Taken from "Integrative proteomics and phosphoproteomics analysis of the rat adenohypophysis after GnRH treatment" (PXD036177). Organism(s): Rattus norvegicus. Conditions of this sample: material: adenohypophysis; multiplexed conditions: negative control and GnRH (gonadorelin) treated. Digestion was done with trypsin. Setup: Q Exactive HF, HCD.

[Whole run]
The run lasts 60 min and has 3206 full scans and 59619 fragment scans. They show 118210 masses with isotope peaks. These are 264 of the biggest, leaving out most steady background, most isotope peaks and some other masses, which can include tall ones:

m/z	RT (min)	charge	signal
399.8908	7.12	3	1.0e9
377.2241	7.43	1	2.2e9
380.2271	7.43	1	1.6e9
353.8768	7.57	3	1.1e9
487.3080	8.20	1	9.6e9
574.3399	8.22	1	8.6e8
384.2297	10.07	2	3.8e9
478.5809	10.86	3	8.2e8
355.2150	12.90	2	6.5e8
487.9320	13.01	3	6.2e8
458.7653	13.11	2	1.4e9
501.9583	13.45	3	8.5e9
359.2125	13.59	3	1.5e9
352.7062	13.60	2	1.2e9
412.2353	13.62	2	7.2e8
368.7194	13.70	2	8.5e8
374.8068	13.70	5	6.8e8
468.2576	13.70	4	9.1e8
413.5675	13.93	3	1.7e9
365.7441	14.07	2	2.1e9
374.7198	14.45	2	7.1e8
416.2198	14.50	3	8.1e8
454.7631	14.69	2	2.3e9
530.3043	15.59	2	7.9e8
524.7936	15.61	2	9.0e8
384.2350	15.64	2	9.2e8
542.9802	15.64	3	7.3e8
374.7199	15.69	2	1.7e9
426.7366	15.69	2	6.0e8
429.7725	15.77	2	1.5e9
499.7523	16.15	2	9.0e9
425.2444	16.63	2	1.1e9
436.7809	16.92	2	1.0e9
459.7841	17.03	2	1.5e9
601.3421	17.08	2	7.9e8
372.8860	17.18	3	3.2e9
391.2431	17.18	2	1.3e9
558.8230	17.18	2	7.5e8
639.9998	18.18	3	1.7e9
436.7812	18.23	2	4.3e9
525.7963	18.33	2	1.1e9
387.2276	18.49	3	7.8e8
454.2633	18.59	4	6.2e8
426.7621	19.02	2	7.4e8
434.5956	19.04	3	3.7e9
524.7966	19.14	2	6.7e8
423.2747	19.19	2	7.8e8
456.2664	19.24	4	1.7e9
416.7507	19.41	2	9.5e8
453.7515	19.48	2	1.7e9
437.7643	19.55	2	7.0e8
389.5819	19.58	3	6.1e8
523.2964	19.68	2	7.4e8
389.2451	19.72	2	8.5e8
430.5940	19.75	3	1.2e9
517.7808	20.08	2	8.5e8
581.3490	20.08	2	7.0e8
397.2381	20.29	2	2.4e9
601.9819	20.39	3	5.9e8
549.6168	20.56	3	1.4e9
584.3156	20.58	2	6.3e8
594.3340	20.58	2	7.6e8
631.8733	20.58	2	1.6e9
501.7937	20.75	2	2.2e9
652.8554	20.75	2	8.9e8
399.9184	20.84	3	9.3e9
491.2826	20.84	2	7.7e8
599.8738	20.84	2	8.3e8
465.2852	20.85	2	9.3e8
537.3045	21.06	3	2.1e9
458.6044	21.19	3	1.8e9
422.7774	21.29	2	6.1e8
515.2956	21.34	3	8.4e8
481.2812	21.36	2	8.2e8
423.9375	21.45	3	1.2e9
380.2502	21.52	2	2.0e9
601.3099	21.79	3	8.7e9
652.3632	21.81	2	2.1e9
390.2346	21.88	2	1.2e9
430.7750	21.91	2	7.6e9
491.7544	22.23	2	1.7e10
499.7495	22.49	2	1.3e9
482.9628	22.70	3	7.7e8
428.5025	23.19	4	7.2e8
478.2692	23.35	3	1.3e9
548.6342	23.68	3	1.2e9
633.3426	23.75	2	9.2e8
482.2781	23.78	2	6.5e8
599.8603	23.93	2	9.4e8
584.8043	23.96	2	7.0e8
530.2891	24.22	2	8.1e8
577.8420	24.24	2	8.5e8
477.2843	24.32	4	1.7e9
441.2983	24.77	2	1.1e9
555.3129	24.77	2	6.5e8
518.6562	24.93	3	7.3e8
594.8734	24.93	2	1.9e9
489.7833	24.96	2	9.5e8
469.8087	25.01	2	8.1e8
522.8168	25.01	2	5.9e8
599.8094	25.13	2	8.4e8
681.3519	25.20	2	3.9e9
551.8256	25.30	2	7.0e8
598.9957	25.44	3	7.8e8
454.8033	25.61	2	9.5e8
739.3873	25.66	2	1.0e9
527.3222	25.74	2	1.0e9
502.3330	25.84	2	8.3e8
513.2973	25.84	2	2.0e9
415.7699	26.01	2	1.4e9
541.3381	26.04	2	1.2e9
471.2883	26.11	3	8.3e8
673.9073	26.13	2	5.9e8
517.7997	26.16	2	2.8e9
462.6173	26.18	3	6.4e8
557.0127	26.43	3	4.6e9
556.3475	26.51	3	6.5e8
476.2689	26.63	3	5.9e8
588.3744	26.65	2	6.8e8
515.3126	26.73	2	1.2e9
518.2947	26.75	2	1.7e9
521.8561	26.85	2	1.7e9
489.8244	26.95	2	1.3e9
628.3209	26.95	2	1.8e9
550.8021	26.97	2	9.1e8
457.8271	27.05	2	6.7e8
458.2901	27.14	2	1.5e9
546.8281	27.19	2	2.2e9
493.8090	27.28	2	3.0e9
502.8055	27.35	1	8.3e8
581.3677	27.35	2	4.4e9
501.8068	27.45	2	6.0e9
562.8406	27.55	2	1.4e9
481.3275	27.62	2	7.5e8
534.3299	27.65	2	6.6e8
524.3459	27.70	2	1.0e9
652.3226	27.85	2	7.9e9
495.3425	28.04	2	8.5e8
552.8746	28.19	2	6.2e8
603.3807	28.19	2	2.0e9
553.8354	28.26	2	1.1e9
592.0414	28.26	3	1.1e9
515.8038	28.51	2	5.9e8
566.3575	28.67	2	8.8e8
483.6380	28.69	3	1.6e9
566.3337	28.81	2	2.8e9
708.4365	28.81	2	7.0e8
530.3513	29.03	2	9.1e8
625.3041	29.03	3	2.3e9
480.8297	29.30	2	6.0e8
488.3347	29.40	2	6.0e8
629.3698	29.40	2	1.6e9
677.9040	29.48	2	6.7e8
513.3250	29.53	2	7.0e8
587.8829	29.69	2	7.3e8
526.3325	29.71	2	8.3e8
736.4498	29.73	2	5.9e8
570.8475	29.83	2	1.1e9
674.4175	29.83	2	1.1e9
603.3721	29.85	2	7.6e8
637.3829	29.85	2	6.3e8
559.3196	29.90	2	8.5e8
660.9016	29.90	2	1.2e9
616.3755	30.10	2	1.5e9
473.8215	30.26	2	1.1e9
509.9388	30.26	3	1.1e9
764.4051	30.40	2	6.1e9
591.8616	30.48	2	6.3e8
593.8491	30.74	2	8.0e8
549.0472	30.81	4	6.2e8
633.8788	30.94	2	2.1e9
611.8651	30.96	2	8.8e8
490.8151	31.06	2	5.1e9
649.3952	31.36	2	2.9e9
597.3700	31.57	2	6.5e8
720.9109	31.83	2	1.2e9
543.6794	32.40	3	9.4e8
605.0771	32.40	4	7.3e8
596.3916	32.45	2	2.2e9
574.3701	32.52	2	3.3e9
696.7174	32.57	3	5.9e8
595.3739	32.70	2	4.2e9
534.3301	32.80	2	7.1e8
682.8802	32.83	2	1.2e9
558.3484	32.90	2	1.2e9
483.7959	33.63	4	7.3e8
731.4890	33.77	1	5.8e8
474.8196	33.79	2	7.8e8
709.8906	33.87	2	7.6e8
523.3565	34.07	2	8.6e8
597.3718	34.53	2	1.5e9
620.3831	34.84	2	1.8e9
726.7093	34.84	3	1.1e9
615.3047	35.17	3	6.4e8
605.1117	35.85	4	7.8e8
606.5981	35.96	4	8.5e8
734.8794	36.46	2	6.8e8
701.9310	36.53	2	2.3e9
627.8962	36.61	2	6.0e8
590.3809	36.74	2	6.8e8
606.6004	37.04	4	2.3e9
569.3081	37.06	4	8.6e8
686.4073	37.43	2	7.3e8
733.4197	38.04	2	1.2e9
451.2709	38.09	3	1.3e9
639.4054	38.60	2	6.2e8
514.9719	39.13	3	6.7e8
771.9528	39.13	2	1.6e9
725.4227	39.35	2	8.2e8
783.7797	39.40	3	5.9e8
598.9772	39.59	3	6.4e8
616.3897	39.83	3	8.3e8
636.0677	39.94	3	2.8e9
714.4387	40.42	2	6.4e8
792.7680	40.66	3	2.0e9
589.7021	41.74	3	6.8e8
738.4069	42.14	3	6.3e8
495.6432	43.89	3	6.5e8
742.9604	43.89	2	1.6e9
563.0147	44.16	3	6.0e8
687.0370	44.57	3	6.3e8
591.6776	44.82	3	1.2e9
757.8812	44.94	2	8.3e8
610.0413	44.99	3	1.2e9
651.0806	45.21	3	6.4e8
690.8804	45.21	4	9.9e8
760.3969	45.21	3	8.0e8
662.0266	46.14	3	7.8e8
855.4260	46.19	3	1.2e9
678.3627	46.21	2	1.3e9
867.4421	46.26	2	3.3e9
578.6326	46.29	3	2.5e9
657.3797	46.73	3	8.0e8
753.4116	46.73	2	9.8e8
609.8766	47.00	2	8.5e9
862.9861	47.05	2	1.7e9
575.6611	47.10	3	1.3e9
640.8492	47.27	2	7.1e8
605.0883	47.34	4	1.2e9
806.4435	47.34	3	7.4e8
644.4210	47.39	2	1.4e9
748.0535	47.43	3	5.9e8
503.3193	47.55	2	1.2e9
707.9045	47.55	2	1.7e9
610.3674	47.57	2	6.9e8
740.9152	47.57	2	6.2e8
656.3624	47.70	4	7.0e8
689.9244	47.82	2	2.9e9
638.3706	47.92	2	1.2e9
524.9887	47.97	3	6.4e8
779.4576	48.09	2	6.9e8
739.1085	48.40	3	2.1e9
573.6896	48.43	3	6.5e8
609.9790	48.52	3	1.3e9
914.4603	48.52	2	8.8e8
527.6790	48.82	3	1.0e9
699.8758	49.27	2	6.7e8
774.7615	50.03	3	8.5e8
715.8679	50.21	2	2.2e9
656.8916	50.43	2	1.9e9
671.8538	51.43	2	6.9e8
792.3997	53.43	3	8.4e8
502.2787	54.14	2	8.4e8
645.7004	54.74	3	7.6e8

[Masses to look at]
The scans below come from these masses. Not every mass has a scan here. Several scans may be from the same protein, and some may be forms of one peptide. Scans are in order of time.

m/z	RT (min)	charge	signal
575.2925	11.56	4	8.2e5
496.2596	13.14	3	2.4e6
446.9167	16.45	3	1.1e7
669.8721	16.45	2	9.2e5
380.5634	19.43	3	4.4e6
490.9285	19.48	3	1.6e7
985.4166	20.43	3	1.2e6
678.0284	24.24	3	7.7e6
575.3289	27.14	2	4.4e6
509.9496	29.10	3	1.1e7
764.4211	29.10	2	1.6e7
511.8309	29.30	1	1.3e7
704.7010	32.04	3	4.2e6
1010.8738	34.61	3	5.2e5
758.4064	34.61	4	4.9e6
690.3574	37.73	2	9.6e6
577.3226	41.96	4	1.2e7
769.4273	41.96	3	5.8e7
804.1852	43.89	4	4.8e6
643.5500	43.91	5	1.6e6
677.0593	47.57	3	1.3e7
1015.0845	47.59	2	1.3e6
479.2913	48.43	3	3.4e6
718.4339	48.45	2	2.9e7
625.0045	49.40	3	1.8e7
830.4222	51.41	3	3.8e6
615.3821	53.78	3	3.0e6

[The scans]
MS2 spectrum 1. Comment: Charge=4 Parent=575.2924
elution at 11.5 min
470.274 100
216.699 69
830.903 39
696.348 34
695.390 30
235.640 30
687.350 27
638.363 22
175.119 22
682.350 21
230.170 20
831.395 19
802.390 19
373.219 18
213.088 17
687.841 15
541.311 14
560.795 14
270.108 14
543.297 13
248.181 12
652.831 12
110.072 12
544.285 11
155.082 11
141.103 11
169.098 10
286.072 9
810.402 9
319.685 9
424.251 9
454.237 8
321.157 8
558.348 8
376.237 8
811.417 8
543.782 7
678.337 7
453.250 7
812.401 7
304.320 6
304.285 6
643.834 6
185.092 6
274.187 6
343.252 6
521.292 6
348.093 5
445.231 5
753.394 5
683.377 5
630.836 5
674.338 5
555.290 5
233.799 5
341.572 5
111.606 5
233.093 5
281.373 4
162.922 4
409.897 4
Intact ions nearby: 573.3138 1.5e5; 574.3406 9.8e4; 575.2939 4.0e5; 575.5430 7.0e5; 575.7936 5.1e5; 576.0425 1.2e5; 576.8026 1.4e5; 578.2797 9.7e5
Peak assignments: 175.12 = y1; 373.22 = y3; 470.27 = y4; 235.64 = y4++; 541.31 = y5; 638.36 = y6; 319.69 = y6++; 695.39 = y7; 454.24 = y9++; 424.25 = b2; 560.80 = b9++; 652.83 = b11++; 696.35 = b12++; 802.39 = b14++; 830.90 = b15++; 453.25 = y4-NH3; 445.23 = y9-H2O++; 643.83 = b11-H2O++; 687.35 = b12-H2O++; 687.84 = b12-NH3++; 141.10 = int PA-CO; 155.08 = int GP; 169.10 = int PA; 185.09 = int PS; 213.09 = int PD; 270.11 = int PDG; 110.07 = imm. H; 230.17 = whole tag
Best hit: [TMT6plex]-GHAGGQ[Deamidated]RPEPSSPDGPAPPTR
Confidence in the match: 90%
Protein: GTP-binding protein REM 2 (Rem2, Q9WTY2)

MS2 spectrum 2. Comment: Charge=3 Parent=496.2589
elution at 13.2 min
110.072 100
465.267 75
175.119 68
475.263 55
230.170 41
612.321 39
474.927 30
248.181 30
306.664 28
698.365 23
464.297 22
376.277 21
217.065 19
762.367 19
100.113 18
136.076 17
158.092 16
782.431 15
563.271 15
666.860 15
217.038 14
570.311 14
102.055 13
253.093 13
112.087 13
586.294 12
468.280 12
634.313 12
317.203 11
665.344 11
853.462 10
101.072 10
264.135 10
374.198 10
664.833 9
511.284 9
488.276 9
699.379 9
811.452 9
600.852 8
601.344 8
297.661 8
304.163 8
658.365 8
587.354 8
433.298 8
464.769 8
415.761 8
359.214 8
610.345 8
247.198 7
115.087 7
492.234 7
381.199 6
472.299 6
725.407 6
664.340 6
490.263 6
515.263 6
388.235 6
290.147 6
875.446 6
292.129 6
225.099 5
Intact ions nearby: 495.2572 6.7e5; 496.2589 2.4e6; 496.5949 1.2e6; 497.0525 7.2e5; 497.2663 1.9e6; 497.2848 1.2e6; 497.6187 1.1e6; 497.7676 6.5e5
Peak assignments: 175.12 = y1; 388.24 = y3; 475.26 = y4; 612.32 = y5; 306.66 = y5++; 725.41 = y6; 782.43 = y7; 853.46 = y8; 492.23 = b2; 563.27 = b3; 634.31 = b4; 762.37 = b6; 875.45 = b7; 158.09 = y1-NH3; 297.66 = y5-H2O++; 570.31 = b4-CH4SO; 698.37 = b6-CH4SO; 811.45 = b7-CH4SO; 317.20 = a1; 474.93 = parent-CH4SO+++; 490.26 = parent-H2O+++; 225.10 = int HS; 110.07 = imm. H; 112.09 = imm. R-NH3; 230.17 = whole tag
Best hit: [TMT6plex]-DM[Oxidation]AAAGLHSNVR
Confidence in the match: 99%
Protein: Anaphase promoting complex subunit 7 (Anapc7, D3ZIT4)

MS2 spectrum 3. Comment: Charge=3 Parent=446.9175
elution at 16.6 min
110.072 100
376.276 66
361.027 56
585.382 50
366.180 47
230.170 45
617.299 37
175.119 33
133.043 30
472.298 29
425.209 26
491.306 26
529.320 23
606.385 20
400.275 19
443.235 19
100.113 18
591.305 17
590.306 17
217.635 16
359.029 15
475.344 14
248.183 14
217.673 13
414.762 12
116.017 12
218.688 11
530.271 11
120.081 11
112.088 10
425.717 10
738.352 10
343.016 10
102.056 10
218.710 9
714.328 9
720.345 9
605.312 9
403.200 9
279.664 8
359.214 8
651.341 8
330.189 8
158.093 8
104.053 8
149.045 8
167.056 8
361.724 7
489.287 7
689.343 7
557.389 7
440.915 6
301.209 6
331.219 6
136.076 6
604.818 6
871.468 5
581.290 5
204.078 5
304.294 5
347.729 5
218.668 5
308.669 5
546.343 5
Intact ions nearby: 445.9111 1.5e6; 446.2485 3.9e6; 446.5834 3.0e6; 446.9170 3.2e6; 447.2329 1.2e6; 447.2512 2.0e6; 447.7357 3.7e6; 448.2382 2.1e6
Peak assignments: 175.12 = y1; 443.24 = y4; 530.27 = y5; 617.30 = y6; 359.21 = b1; 472.30 = b2; 585.38 = b3; 361.72 = b4++; 158.09 = y1-NH3; 425.72 = y8-NH3++; 331.22 = a1; 557.39 = a3; 440.92 = parent-H2O+++; 102.06 = imm. E; 110.07 = imm. H; 112.09 = imm. R-NH3; 230.17 = whole tag
Best hit: [TMT6plex]-ELLHSSPGNR
Confidence in the match: 90%
Protein: Crystallin beta-gamma domain containing 1 (Crybg1, D3ZD79)

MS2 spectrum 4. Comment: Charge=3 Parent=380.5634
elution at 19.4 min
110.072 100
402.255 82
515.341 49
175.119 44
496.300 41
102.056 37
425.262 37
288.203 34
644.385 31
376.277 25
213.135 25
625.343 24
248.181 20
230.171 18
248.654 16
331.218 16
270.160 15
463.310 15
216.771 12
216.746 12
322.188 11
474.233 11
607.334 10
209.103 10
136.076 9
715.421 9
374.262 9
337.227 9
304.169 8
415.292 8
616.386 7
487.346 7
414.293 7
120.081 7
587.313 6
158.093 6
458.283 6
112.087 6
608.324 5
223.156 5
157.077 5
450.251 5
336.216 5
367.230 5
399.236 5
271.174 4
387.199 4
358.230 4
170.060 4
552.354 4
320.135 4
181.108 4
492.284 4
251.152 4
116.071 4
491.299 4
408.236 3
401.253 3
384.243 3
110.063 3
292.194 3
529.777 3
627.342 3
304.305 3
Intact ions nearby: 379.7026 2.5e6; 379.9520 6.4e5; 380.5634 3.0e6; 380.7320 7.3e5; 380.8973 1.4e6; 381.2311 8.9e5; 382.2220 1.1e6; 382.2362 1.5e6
Peak assignments: 175.12 = y1; 288.20 = y2; 425.26 = y3; 213.14 = y3++; 496.30 = y4; 248.65 = y4++; 625.34 = y5; 331.22 = b1; 402.26 = b2; 515.34 = b3; 644.39 = b4; 715.42 = b5; 158.09 = y1-NH3; 271.17 = y2-NH3; 408.24 = y3-NH3; 607.33 = y5-H2O; 304.17 = y5-H2O++; 384.24 = b2-H2O; 374.26 = a2; 487.35 = a3; 616.39 = a4; 181.11 = int AH-CO; 209.10 = int AH; 223.16 = int HI-CO; 251.15 = int HI; 322.19 = int AHI; 102.06 = imm. E; 110.07 = imm. H; 112.09 = imm. R-NH3; 230.17 = whole tag
Best hit: [TMT6plex]-TALEAHIR
Confidence in the match: 99%
Protein: Zinc finger homeobox 3 (Zfhx3, A0ABK0L407)

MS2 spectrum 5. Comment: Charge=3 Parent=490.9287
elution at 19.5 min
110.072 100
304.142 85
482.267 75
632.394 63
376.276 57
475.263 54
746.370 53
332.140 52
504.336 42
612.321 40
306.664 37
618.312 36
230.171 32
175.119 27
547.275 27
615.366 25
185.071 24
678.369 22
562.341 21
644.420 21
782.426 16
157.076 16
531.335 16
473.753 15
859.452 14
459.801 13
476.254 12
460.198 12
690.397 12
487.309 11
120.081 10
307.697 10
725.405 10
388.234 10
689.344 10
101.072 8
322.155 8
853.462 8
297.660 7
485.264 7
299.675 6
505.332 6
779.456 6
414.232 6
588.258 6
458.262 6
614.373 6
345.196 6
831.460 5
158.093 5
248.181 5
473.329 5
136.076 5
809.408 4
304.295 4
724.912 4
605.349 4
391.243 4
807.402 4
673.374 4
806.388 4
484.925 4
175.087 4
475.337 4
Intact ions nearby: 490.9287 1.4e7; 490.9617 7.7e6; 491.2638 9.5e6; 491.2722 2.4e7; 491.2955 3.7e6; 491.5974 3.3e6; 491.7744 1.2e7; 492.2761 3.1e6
Relative to scan 2, the neutral mass is about 15.99 Da lighter. The peaks in common include scan 2's y1, y3, y4, y5, y5++, y6, y7 and y8. Shifted by that mass: scan 2's b3 to 547.28, b4 to 618.31, b6 to 746.37, b7 to 859.45.
Peak assignments: 175.12 = y1; 388.23 = y3; 475.26 = y4; 612.32 = y5; 306.66 = y5++; 725.41 = y6; 782.43 = y7; 853.46 = y8; 345.20 = b1; 547.28 = b3; 618.31 = b4; 689.34 = b5; 746.37 = b6; 859.45 = b7; 158.09 = y1-NH3; 297.66 = y5-H2O++; 831.46 = a7; 484.93 = parent-H2O+++; 110.07 = imm. H; 230.17 = whole tag; 485.26 = parent-H2O+++ isotope
Best hit: [TMT6plex]-DMAAAGLHSNVR
Confidence in the match: 99%
Protein: Anaphase promoting complex subunit 7 (Anapc7, D3ZIT4)

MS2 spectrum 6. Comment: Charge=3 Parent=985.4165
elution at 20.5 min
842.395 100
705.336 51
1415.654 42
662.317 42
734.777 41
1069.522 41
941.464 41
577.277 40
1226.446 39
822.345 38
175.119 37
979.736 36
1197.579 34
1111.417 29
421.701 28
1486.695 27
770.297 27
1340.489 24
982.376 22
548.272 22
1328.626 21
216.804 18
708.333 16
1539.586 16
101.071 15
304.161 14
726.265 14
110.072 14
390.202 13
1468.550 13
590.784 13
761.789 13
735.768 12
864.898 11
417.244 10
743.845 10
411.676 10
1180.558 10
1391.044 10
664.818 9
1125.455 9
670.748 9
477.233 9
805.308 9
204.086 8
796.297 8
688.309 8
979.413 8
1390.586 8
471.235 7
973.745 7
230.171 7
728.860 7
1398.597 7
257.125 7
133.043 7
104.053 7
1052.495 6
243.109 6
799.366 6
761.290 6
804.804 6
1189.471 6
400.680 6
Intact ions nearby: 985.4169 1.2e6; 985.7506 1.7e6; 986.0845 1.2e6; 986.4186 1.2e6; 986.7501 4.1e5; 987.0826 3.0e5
Peak assignments: 175.12 = y1; 304.16 = y2; 417.24 = y3; 577.28 = y4; 705.34 = y5; 842.40 = y6; 421.70 = y6++; 941.46 = y7; 471.24 = y7++; 1069.52 = y8; 1197.58 = y9; 1328.63 = y10; 664.82 = y10++; 1415.65 = y11; 708.33 = y11++; 1486.70 = y12; 743.85 = y12++; 864.90 = y14++; 390.20 = b1; 477.23 = b2; 548.27 = b3; 662.32 = b4; 822.35 = b5; 982.38 = b6; 1111.42 = b7; 1226.45 = b8; 1340.49 = b9; 1468.55 = b10; 1539.59 = b11; 1125.46 = b17++; 688.31 = y5-NH3; 1052.50 = y8-NH3; 1180.56 = y9-NH3; 590.78 = y9-NH3++; 799.37 = y13-NH3++; 979.41 = parent-H2O+++; 979.74 = parent-NH3+++; 243.11 = int NQ; 257.13 = int QQ; 101.07 = imm. Q; 104.05 = imm. M; 110.07 = imm. H; 133.04 = imm. C(cam); 230.17 = whole tag
Best hit: [TMT6plex]-C[Carbamidomethyl]SANC[Carbamidomethyl]C[Carbamidomethyl]EDNQASMQQVHQC[Carbamidomethyl]IER
Confidence in the match: 99%
Protein: Protein FAM136A (Fam136a, B0BN94)

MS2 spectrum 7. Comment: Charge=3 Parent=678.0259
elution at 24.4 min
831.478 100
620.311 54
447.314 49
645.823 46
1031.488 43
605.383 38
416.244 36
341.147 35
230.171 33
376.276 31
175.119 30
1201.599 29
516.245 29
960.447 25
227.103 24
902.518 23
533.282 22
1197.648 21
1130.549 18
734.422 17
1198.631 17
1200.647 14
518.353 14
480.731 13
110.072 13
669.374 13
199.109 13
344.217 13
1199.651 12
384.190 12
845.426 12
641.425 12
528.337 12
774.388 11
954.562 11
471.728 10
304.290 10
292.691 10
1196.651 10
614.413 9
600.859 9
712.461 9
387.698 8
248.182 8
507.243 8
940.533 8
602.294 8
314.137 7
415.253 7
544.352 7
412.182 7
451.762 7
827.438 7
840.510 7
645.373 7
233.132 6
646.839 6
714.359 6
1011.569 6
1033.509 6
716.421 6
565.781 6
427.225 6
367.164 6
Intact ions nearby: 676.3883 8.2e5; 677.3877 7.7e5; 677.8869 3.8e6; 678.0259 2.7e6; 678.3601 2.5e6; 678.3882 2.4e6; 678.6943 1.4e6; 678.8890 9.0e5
Peak assignments: 376.28 = y1; 447.31 = y2; 518.35 = y3; 605.38 = y4; 734.42 = y5; 831.48 = y6; 416.24 = y6++; 902.52 = y7; 451.76 = y7++; 533.28 = b3; 620.31 = b4; 774.39 = b6; 845.43 = b7; 960.45 = b8; 1031.49 = b9; 1130.55 = b10; 1201.60 = b11; 716.42 = y5-H2O; 602.29 = b4-H2O; 199.11 = int PE-CO; 227.10 = int PE; 314.14 = int PES; 341.15 = int PGAD; 412.18 = int PGADA; 230.17 = whole tag
Best hit: [TMT6plex]-STDSPGADAVAPESAAK[TMT6plex]
Confidence in the match: 99%
Protein: Crystallin beta-gamma domain containing 1 (Crybg1, D3ZD79)
Probably mixed in: [TMT6plex]-NALLAQNPER (2+), giving 175.12 = y1; 415.25 = b2; 528.34 = b3; 641.43 = b4; 712.46 = b5; 714.36 = y6; 827.44 = y7; 840.51 = b6; 954.56 = b7

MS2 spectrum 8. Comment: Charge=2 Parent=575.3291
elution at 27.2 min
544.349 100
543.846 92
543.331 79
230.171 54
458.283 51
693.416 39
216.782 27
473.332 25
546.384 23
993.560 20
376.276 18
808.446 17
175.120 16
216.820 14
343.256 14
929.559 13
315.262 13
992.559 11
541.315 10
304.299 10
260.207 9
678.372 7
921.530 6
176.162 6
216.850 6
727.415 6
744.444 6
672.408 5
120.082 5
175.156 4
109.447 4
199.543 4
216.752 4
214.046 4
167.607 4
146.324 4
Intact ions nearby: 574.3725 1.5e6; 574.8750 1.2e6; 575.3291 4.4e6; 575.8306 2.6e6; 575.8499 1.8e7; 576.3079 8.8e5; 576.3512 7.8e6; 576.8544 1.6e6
Peak assignments: none made
Best hit: none found

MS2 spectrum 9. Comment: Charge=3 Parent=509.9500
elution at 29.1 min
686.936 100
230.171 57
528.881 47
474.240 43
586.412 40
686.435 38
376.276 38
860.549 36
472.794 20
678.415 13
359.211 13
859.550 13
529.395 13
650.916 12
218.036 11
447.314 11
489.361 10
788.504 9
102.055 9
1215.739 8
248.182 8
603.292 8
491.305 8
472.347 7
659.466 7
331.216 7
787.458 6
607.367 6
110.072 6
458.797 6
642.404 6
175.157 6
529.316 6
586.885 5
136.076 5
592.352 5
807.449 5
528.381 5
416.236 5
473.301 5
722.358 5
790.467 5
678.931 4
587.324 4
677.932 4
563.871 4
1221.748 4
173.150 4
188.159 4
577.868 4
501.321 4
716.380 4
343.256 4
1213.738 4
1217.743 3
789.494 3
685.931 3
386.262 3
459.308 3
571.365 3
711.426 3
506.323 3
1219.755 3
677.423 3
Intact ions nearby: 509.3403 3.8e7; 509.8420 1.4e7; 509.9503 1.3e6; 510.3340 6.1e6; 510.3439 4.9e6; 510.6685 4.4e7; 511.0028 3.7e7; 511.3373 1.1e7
Peak assignments: 376.28 = y1; 491.31 = y2; 592.35 = y3; 506.32 = b2; 607.37 = b3; 807.45 = b5; 102.06 = imm. E; 136.08 = imm. Y; 230.17 = whole tag
Best hit: [TMT6plex]-YLTAEETDK[TMT6plex]
Confidence in the match: 90%
Protein: Nuclear receptor coactivator 5 (Ncoa5, A0A8I6AHM9)

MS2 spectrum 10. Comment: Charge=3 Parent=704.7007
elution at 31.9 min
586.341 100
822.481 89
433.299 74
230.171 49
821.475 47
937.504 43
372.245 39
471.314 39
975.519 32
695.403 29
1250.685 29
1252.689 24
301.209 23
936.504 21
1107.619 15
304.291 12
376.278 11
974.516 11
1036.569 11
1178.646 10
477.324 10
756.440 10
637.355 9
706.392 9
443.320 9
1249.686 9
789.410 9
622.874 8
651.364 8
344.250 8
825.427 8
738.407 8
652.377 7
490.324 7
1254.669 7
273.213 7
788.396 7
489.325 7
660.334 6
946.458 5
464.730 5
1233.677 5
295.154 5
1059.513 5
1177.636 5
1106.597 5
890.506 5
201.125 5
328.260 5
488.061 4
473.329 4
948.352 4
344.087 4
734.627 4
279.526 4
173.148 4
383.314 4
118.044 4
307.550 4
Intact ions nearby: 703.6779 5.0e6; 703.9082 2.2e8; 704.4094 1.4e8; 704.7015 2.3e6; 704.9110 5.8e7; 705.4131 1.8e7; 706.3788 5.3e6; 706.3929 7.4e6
Peak assignments: 376.28 = y1; 477.32 = y2; 637.36 = y3; 738.41 = y4; 825.43 = y5; 660.33 = b4; 788.40 = b5; 946.46 = b7; 230.17 = whole tag
Best hit: [TMT6plex]-C[Carbamidomethyl]AQAQTGIDLSTC[Carbamidomethyl]TK[TMT6plex]
Confidence in the match: 90%
Protein: Cell cycle and apoptosis regulator 2 (Ccar2, F1LM55)

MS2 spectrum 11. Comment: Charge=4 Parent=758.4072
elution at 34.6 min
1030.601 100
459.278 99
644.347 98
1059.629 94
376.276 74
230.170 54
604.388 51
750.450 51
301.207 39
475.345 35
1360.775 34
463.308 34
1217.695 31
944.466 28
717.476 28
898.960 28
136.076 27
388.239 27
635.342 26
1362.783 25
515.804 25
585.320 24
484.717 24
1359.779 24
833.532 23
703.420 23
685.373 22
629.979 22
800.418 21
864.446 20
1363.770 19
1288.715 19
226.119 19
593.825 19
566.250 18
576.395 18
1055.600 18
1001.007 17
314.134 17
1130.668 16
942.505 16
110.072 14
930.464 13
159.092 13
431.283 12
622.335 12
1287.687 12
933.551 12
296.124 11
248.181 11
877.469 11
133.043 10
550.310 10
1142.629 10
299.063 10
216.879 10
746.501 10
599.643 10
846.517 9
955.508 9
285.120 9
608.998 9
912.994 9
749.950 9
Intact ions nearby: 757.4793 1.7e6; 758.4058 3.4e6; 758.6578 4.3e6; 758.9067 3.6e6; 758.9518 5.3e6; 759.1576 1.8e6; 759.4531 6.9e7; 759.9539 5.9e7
Peak assignments: 376.28 = y1; 475.35 = y2; 604.39 = y3; 717.48 = y4; 846.52 = y5; 933.55 = y6; 1030.60 = y7; 515.80 = y7++; 550.31 = b9++; 593.83 = b10++; 1287.69 = b11; 644.35 = b11++; 800.42 = b14++; 864.45 = b15++; 944.47 = b16++; 1001.01 = b17++; 635.34 = b11-H2O++; 296.12 = int PSE-H2O; 314.13 = int PSE; 133.04 = imm. C(cam); 230.17 = whole tag
Best hit: [TMT6plex]-VRPSTGNSASTPQSQC[Carbamidomethyl]LPSEIEVK[TMT6plex]
Confidence in the match: 99%
Protein: Anaphase promoting complex subunit 7 (Anapc7, D3ZIT4)

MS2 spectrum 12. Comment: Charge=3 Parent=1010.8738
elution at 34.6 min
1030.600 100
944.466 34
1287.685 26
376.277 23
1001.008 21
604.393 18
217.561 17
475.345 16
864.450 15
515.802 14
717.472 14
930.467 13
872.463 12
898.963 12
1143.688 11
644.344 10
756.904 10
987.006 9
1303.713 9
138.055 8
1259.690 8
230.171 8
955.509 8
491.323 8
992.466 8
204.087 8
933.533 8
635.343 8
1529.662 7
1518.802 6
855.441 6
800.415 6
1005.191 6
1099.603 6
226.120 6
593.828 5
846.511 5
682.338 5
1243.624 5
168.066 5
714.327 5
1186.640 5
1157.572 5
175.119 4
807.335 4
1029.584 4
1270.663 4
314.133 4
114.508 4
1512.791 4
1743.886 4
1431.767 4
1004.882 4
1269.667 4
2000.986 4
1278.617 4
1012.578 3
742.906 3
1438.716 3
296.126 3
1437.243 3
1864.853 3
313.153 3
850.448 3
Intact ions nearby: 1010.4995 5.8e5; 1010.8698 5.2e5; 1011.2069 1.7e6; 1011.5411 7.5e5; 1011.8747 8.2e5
The same neutral mass as scan 11, in a different charge state and at about the same time. The peaks in common include that scan's y1, y2, y3, y4, y5, y6, y7 and y7++.
Peak assignments: 376.28 = y1; 475.35 = y2; 604.39 = y3; 717.47 = y4; 846.51 = y5; 933.53 = y6; 1030.60 = y7; 515.80 = y7++; 1143.69 = y8; 1303.71 = y9; 1431.77 = y10; 1518.80 = y11; 872.46 = y13++; 1099.60 = b9; 1186.64 = b10; 593.83 = b10++; 1287.69 = b11; 644.34 = b11++; 1512.79 = b13; 756.90 = b13++; 800.42 = b14++; 864.45 = b15++; 944.47 = b16++; 2000.99 = b17; 1001.01 = b17++; 1157.57 = b20++; 1278.62 = b22++; 1012.58 = y7-H2O; 1269.67 = b11-H2O; 1270.66 = b11-NH3; 635.34 = b11-H2O++; 855.44 = b15-H2O++; 1259.69 = a11; 1004.88 = parent-H2O+++; 1005.19 = parent-NH3+++; 226.12 = int PQ; 296.13 = int PSE-H2O; 313.15 = int PQS; 314.13 = int PSE; 714.33 = int PQSQC[Carbamidomethyl]L; 230.17 = whole tag
Best hit: [TMT6plex]-VRPSTGNSASTPQSQC[Carbamidomethyl]LPSEIEVK[TMT6plex]
Confidence in the match: 99%
Protein: Anaphase promoting complex subunit 7 (Anapc7, D3ZIT4)

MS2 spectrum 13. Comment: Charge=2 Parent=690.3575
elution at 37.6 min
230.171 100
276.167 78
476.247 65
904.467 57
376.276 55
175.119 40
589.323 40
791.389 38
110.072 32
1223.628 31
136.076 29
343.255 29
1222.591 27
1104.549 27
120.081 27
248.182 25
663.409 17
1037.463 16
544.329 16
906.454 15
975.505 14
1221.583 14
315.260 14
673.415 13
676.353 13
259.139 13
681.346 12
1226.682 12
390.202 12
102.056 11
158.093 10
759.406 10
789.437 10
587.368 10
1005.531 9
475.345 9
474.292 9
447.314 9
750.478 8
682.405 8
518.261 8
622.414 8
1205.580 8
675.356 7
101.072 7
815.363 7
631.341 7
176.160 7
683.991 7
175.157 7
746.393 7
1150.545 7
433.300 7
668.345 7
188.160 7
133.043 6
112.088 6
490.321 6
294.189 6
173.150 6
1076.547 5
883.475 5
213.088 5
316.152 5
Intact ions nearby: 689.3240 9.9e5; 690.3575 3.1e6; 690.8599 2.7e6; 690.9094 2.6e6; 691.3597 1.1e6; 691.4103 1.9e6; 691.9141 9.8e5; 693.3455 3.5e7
Peak assignments: 175.12 = y1; 276.17 = y2; 476.25 = y4; 791.39 = y7; 1037.46 = y9; 343.26 = b1; 474.29 = b2; 589.32 = b3; 676.35 = b4; 789.44 = b5; 904.47 = b6; 975.51 = b7; 1104.55 = b8; 158.09 = y1-NH3; 259.14 = y2-NH3; 315.26 = a1; 1076.55 = a8; 681.35 = parent-H2O++; 316.15 = int DSL; 102.06 = imm. E; 112.09 = imm. R-NH3; 230.17 = whole tag
Best hit: [TMT6plex]-LMDSLDAETR
Confidence in the match: 99%
Protein: Mitochondrial intermediate peptidase (Mipep, Q01992)
Probably mixed in: [TMT6plex]-C[Carbamidomethyl]QLQFVK[TMT6plex] (2+), giving 376.28 = y1; 475.35 = y2; 518.26 = b2; 622.41 = y3; 631.34 = b3; 750.48 = y4; 759.41 = b4

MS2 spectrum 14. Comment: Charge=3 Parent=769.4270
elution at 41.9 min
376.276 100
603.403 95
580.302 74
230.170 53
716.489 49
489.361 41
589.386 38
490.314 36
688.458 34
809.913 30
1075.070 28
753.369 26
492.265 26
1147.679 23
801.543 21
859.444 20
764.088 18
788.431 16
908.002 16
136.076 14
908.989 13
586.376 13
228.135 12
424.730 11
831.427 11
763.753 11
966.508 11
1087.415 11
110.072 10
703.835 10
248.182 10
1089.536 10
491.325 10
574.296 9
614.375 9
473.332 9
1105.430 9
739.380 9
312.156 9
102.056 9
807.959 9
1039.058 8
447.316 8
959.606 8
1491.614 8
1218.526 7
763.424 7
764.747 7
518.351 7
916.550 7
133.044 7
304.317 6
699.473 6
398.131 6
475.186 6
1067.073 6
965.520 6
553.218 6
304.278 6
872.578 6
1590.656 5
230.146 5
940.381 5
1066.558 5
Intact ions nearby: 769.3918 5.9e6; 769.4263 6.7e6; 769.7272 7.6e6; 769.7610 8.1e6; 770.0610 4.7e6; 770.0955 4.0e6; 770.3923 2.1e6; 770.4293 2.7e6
Peak assignments: 376.28 = y1; 490.31 = y2; 589.39 = y3; 688.46 = y4; 801.54 = y5; 1147.68 = y8; 807.96 = y12++; 908.00 = y14++; 965.52 = y15++; 492.27 = b2; 424.73 = b5++; 580.30 = b8++; 703.84 = b10++; 753.37 = b11++; 809.91 = b12++; 859.44 = b13++; 908.99 = b14++; 831.43 = b5-NH3; 763.42 = parent-H2O+++; 763.75 = parent-NH3+++; 312.16 = int PVD; 102.06 = imm. E; 133.04 = imm. C(cam); 230.17 = whole tag; 764.09 = parent-NH3+++ isotope
Best hit: [TMT6plex]-FDAERPVDC[Carbamidomethyl]SVIVVNK[TMT6plex]
Confidence in the match: 99%
Protein: Nuclear receptor coactivator 5 (Ncoa5, A0A8I6AHM9)

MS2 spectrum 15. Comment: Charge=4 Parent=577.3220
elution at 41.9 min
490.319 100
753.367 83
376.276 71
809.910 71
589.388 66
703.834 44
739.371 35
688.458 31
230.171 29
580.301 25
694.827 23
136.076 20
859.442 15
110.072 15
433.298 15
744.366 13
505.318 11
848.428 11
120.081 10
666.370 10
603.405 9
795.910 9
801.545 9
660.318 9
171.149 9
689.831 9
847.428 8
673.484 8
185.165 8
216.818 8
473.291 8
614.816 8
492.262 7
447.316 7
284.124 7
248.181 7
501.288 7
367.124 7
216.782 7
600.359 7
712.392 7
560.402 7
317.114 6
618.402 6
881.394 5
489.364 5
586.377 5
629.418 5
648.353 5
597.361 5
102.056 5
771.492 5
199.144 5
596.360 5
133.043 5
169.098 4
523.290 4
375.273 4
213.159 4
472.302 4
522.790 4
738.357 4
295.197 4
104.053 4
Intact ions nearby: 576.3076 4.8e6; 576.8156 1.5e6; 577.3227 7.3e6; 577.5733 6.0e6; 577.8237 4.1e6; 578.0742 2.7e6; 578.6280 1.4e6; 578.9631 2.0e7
The same neutral mass as scan 14, at another charge and at about the same time. The peaks in common include that scan's b11++, b12++, b13++, y1, y2, y3, y4 and y5.
Peak assignments: 376.28 = y1; 490.32 = y2; 589.39 = y3; 295.20 = y3++; 688.46 = y4; 801.55 = y5; 492.26 = b2; 522.79 = b7++; 580.30 = b8++; 660.32 = b9++; 703.83 = b10++; 753.37 = b11++; 809.91 = b12++; 859.44 = b13++; 473.29 = y2-NH3; 694.83 = b10-H2O++; 744.37 = b11-H2O++; 171.15 = int VV-CO; 185.17 = int VI-CO; 199.14 = int VV; 213.16 = int VI; 102.06 = imm. E; 120.08 = imm. F; 133.04 = imm. C(cam); 230.17 = whole tag; 523.29 = b7++ isotope
Best hit: [TMT6plex]-FDAERPVDC[Carbamidomethyl]SVIVVNK[TMT6plex]
Confidence in the match: 99%
Protein: Nuclear receptor coactivator 5 (Ncoa5, A0A8I6AHM9)

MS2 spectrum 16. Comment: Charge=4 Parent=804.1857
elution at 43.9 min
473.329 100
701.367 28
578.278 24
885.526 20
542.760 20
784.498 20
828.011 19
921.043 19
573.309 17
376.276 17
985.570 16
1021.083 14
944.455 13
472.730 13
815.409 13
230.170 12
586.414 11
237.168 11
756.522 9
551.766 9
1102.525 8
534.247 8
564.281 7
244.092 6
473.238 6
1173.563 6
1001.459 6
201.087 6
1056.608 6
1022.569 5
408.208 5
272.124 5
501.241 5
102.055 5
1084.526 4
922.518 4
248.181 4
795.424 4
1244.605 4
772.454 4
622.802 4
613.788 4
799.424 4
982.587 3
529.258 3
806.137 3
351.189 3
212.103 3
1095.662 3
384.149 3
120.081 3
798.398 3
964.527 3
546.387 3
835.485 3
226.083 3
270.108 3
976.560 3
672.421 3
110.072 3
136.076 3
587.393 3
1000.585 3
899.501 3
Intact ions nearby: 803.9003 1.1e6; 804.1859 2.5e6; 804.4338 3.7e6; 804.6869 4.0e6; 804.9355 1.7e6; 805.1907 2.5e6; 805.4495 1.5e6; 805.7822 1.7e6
Peak assignments: 376.28 = y1; 473.33 = y2; 237.17 = y2++; 586.41 = y3; 756.52 = y5; 1000.59 = y7; 784.50 = y10++; 828.01 = y11++; 885.53 = y12++; 921.04 = y13++; 985.57 = y14++; 1021.08 = y15++; 1056.61 = y16++; 573.31 = b3; 701.37 = b4; 815.41 = b5; 944.46 = b6; 1102.53 = b8; 1173.56 = b9; 1244.61 = b10; 982.59 = y7-H2O; 976.56 = y14-H2O++; 201.09 = int AE; 226.08 = int NE-H2O; 244.09 = int NE; 272.12 = int AAE; 102.06 = imm. E; 230.17 = whole tag
Best hit: [TMT6plex]-DEVQNEGTAAEADSPLK[TMT6plex]EDGLLPK[TMT6plex]
Confidence in the match: 99%
Protein: Cell cycle and apoptosis regulator 2 (Ccar2, F1LM55)

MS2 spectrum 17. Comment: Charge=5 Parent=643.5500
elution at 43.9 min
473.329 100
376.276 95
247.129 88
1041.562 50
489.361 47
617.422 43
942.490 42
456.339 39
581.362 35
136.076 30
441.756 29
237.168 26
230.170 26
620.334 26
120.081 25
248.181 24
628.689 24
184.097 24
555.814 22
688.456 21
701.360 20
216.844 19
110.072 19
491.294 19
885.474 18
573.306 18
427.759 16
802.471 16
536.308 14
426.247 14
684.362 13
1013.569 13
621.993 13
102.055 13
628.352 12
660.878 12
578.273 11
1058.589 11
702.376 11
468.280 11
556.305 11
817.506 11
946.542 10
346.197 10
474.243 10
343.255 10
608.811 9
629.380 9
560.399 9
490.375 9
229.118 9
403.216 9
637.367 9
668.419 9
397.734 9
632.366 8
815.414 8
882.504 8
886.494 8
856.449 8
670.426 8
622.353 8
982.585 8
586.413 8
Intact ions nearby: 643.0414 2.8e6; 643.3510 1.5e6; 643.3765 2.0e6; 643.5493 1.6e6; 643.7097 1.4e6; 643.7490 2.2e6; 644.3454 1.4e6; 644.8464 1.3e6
The same neutral mass as scan 16, at another charge and at about the same time. Shared peaks include that scan's b3, b4, b5, y1, y2, y2++ and y3.
Peak assignments: 376.28 = y1; 473.33 = y2; 237.17 = y2++; 586.41 = y3; 474.24 = b2; 573.31 = b3; 701.36 = b4; 815.41 = b5; 427.76 = y6-NH3++; 982.59 = y7-H2O; 670.43 = y8-H2O++; 102.06 = imm. E; 230.17 = whole tag
Best hit: [TMT6plex]-DEVQNEGTAAEADSPLK[TMT6plex]EDGLLPK[TMT6plex]
Confidence in the match: 90%
Protein: Cell cycle and apoptosis regulator 2 (Ccar2, F1LM55)

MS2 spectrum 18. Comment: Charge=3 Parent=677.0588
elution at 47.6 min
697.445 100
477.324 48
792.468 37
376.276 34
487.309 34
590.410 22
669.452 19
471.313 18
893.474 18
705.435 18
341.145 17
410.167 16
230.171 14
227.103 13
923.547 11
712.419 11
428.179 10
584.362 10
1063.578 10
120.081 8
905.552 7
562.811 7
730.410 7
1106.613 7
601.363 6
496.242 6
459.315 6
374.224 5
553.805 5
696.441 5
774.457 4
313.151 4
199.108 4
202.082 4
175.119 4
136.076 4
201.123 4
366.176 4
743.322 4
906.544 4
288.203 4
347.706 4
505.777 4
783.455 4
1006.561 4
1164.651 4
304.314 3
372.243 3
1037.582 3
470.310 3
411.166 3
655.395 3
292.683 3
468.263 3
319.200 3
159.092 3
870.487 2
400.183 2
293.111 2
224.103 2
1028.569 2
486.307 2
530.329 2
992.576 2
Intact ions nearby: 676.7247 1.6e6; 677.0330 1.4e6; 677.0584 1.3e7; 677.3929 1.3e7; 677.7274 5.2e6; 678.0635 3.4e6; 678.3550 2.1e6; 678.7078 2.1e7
Peak assignments: 376.28 = y1; 477.32 = y2; 590.41 = y3; 705.44 = y4; 792.47 = y5; 905.55 = y6; 992.58 = y7; 374.22 = b2; 487.31 = b3; 584.36 = b4; 697.45 = b5; 923.55 = b7; 1037.58 = b8; 774.46 = y5-H2O; 459.32 = a3; 669.45 = a5; 199.11 = int PE-CO; 201.12 = int SL; 202.08 = int NS; 227.10 = int PE; 341.15 = int PEN; 428.18 = int PENS; 230.17 = whole tag
Best hit: [TMT6plex]-GSLPLPENSLSDLTK[TMT6plex]
Confidence in the match: 99%
Protein: Crystallin beta-gamma domain containing 1 (Crybg1, D3ZD79)

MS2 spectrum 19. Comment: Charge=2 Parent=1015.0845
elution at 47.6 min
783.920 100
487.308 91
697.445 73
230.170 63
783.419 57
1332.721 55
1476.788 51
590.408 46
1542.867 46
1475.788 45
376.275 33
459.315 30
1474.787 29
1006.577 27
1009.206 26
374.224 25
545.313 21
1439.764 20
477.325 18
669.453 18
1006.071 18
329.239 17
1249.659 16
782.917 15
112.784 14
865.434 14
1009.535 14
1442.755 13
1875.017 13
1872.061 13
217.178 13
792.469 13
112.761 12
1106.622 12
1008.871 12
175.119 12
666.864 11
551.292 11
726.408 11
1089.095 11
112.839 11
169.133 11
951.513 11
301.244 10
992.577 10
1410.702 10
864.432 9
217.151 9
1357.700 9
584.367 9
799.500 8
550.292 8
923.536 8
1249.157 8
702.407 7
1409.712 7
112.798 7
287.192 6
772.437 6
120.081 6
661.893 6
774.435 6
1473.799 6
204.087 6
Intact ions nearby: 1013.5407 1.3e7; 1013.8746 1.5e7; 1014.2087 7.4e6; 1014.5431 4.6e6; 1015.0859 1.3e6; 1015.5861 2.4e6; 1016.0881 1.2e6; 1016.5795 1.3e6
The same neutral mass as scan 18, at another charge and at about the same time. Recurring here: that scan's b4, b5, b7, y1, y2, y3, y5 and y7.
Peak assignments: 376.28 = y1; 477.33 = y2; 590.41 = y3; 792.47 = y5; 992.58 = y7; 1106.62 = y8; 1332.72 = y10; 666.86 = y10++; 1542.87 = y12; 287.19 = b1; 374.22 = b2; 487.31 = b3; 584.37 = b4; 697.45 = b5; 923.54 = b7; 1439.76 = b12; 459.32 = a3; 669.45 = a5; 1006.07 = parent-H2O++; 1006.58 = parent-NH3++; 230.17 = whole tag
Best hit: [TMT6plex]-GSLPLPENSLSDLTK[TMT6plex]
Confidence in the match: 99%
Protein: Crystallin beta-gamma domain containing 1 (Crybg1, D3ZD79)

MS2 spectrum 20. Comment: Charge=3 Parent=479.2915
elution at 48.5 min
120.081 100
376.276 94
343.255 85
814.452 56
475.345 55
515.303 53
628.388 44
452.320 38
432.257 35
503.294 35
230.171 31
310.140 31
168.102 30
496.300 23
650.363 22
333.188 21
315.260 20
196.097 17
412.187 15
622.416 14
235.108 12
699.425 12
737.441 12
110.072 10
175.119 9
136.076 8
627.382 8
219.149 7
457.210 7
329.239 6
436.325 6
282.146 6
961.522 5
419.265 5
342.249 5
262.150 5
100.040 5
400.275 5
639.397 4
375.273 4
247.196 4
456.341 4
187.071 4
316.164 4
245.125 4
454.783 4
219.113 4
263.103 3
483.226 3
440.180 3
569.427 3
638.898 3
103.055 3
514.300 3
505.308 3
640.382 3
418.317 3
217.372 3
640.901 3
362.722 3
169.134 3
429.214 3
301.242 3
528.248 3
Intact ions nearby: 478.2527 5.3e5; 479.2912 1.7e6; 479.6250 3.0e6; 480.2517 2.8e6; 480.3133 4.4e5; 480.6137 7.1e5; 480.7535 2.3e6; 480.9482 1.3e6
Peak assignments: 376.28 = y1; 475.35 = y2; 622.42 = y3; 737.44 = y4; 329.24 = b1; 400.28 = b2; 515.30 = b3; 628.39 = b4; 699.43 = b5; 814.45 = b6; 961.52 = b7; 301.24 = a1; 187.07 = int AD; 235.11 = int DF-CO; 263.10 = int DF; 120.08 = imm. F; 230.17 = whole tag
Best hit: [TMT6plex]-VADLADFVK[TMT6plex]
Confidence in the match: 99%
Protein: Mitochondrial intermediate peptidase (Mipep, Q01992)

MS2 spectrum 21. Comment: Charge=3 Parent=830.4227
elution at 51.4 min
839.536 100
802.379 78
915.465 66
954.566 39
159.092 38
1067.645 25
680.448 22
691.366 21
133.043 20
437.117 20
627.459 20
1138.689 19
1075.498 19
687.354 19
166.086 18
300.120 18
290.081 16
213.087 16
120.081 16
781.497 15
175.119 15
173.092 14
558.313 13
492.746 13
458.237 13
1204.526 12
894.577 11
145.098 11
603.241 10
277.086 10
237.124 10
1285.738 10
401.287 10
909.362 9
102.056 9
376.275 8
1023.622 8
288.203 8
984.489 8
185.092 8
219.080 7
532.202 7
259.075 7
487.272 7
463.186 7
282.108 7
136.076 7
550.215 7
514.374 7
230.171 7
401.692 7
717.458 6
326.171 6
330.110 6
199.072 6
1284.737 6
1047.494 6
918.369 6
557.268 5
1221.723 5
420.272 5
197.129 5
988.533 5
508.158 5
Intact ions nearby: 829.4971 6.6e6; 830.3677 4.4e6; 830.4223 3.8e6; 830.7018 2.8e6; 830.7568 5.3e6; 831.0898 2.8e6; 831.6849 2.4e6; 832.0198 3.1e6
Peak assignments: 175.12 = y1; 288.20 = y2; 401.29 = y3; 514.37 = y4; 627.46 = y5; 839.54 = y7; 420.27 = y7++; 954.57 = y8; 1067.65 = y9; 1138.69 = y10; 1285.74 = y11; 487.27 = b3; 558.31 = b4; 687.35 = b5; 802.38 = b6; 915.47 = b7; 1075.50 = b8; 1204.53 = b9; 1221.72 = y11-CH4SO; 1047.49 = a8; 185.09 = int DP-CO; 213.09 = int DP; 219.08 = int M[Oxidation]A; 259.08 = int EM[Oxidation]-H2O; 277.09 = int EM[Oxidation]; 290.08 = int C[Carbamidomethyl]E; 326.17 = int LDP; 437.12 = int C[Carbamidomethyl]EM[Oxidation]; 508.16 = int C[Carbamidomethyl]EM[Oxidation]A; 102.06 = imm. E; 133.04 = imm. C(cam); 230.17 = whole tag
Best hit: [TMT6plex]-GEAAEDLC[Carbamidomethyl]EM[Oxidation]ALDPDLLLLR
Confidence in the match: 99%
Protein: Cell cycle and apoptosis regulator 2 (Ccar2, F1LM55)

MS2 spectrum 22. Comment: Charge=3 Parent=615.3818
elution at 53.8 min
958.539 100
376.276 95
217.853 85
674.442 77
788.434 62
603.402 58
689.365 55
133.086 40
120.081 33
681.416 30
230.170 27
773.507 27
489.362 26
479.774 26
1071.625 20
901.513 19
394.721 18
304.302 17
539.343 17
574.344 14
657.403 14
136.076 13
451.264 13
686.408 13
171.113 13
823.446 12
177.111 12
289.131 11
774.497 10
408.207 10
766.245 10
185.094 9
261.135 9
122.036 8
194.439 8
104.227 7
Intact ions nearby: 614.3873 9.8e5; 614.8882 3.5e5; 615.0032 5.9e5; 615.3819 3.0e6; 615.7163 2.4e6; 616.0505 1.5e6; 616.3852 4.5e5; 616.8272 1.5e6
Peak assignments: 376.28 = y1; 489.36 = y2; 603.40 = y3; 674.44 = y4; 773.51 = y5; 574.34 = b4; 689.37 = b5; 788.43 = b6; 901.51 = b7; 958.54 = b8; 1071.63 = b9; 171.11 = int LG; 230.17 = whole tag
Best hit: [TMT6plex]-GSSIDVLGIVANLK[TMT6plex]
Confidence in the match: 99%
Protein: Crystallin beta-gamma domain containing 1 (Crybg1, D3ZD79)

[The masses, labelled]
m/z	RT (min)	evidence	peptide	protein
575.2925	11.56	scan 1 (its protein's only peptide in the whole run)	[TMT6plex]-GHAGGQ[Deamidated]RPEPSSPDGPAPPTR	Rem2 (rests on one peptide)
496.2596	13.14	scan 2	[TMT6plex]-DM[Oxidation]AAAGLHSNVR	Anapc7
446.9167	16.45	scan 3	[TMT6plex]-ELLHSSPGNR	Crybg1
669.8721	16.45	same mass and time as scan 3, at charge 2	[TMT6plex]-ELLHSSPGNR	Crybg1
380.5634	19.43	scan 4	[TMT6plex]-TALEAHIR	Zfhx3
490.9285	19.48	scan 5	[TMT6plex]-DMAAAGLHSNVR	Anapc7
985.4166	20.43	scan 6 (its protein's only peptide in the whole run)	[TMT6plex]-C[Carbamidomethyl]SANC[Carbamidomethyl]C[Carbamidomethyl]EDNQASMQQVHQC[Carbamidomethyl]IER	Fam136a (rests on one peptide)
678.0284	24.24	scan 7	[TMT6plex]-STDSPGADAVAPESAAK[TMT6plex]	Crybg1
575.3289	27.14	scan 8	unassigned	-
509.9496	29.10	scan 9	[TMT6plex]-YLTAEETDK[TMT6plex]	Ncoa5
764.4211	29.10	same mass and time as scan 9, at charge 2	[TMT6plex]-YLTAEETDK[TMT6plex]	Ncoa5
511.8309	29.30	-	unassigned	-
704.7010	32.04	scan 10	[TMT6plex]-C[Carbamidomethyl]AQAQTGIDLSTC[Carbamidomethyl]TK[TMT6plex]	Ccar2
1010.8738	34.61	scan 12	[TMT6plex]-VRPSTGNSASTPQSQC[Carbamidomethyl]LPSEIEVK[TMT6plex]	Anapc7
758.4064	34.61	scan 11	[TMT6plex]-VRPSTGNSASTPQSQC[Carbamidomethyl]LPSEIEVK[TMT6plex]	Anapc7
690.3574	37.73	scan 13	[TMT6plex]-LMDSLDAETR	Mipep
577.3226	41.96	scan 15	[TMT6plex]-FDAERPVDC[Carbamidomethyl]SVIVVNK[TMT6plex]	Ncoa5
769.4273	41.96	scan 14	[TMT6plex]-FDAERPVDC[Carbamidomethyl]SVIVVNK[TMT6plex]	Ncoa5
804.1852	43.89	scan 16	[TMT6plex]-DEVQNEGTAAEADSPLK[TMT6plex]EDGLLPK[TMT6plex]	Ccar2
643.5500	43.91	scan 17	[TMT6plex]-DEVQNEGTAAEADSPLK[TMT6plex]EDGLLPK[TMT6plex]	Ccar2
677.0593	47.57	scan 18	[TMT6plex]-GSLPLPENSLSDLTK[TMT6plex]	Crybg1
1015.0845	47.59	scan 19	[TMT6plex]-GSLPLPENSLSDLTK[TMT6plex]	Crybg1
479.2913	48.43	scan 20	[TMT6plex]-VADLADFVK[TMT6plex]	Mipep
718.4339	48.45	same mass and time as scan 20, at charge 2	[TMT6plex]-VADLADFVK[TMT6plex]	Mipep
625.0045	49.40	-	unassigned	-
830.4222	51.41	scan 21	[TMT6plex]-GEAAEDLC[Carbamidomethyl]EM[Oxidation]ALDPDLLLLR	Ccar2
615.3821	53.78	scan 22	[TMT6plex]-GSSIDVLGIVANLK[TMT6plex]	Crybg1

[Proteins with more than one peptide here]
- Scans 2, 5, 11 and 12: 2 peptides of Anaphase promoting complex subunit 7 (Anapc7, D3ZIT4). These scans cover residues 76-87 and 149-172 of its 632 residues.
- Scans 3, 7, 18, 19 and 22: 4 peptides of Crystallin beta-gamma domain containing 1 (Crybg1, D3ZD79). These scans cover residues 243-252, 400-416, 1302-1316 and 1692-1705 of its 2080 residues.
- Scans 9, 14 and 15: 2 peptides of Nuclear receptor coactivator 5 (Ncoa5, A0A8I6AHM9). These scans cover residues 199-214 and 361-369 of its 586 residues.
- Scans 10, 16, 17 and 21: 3 peptides of Cell cycle and apoptosis regulator 2 (Ccar2, F1LM55). These scans cover residues 387-401, 599-622 and 636-655 of its 922 residues.
- Scans 13 and 20: 2 peptides of Mitochondrial intermediate peptidase (Mipep, Q01992). These scans cover residues 116-124 and 169-178 of its 710 residues.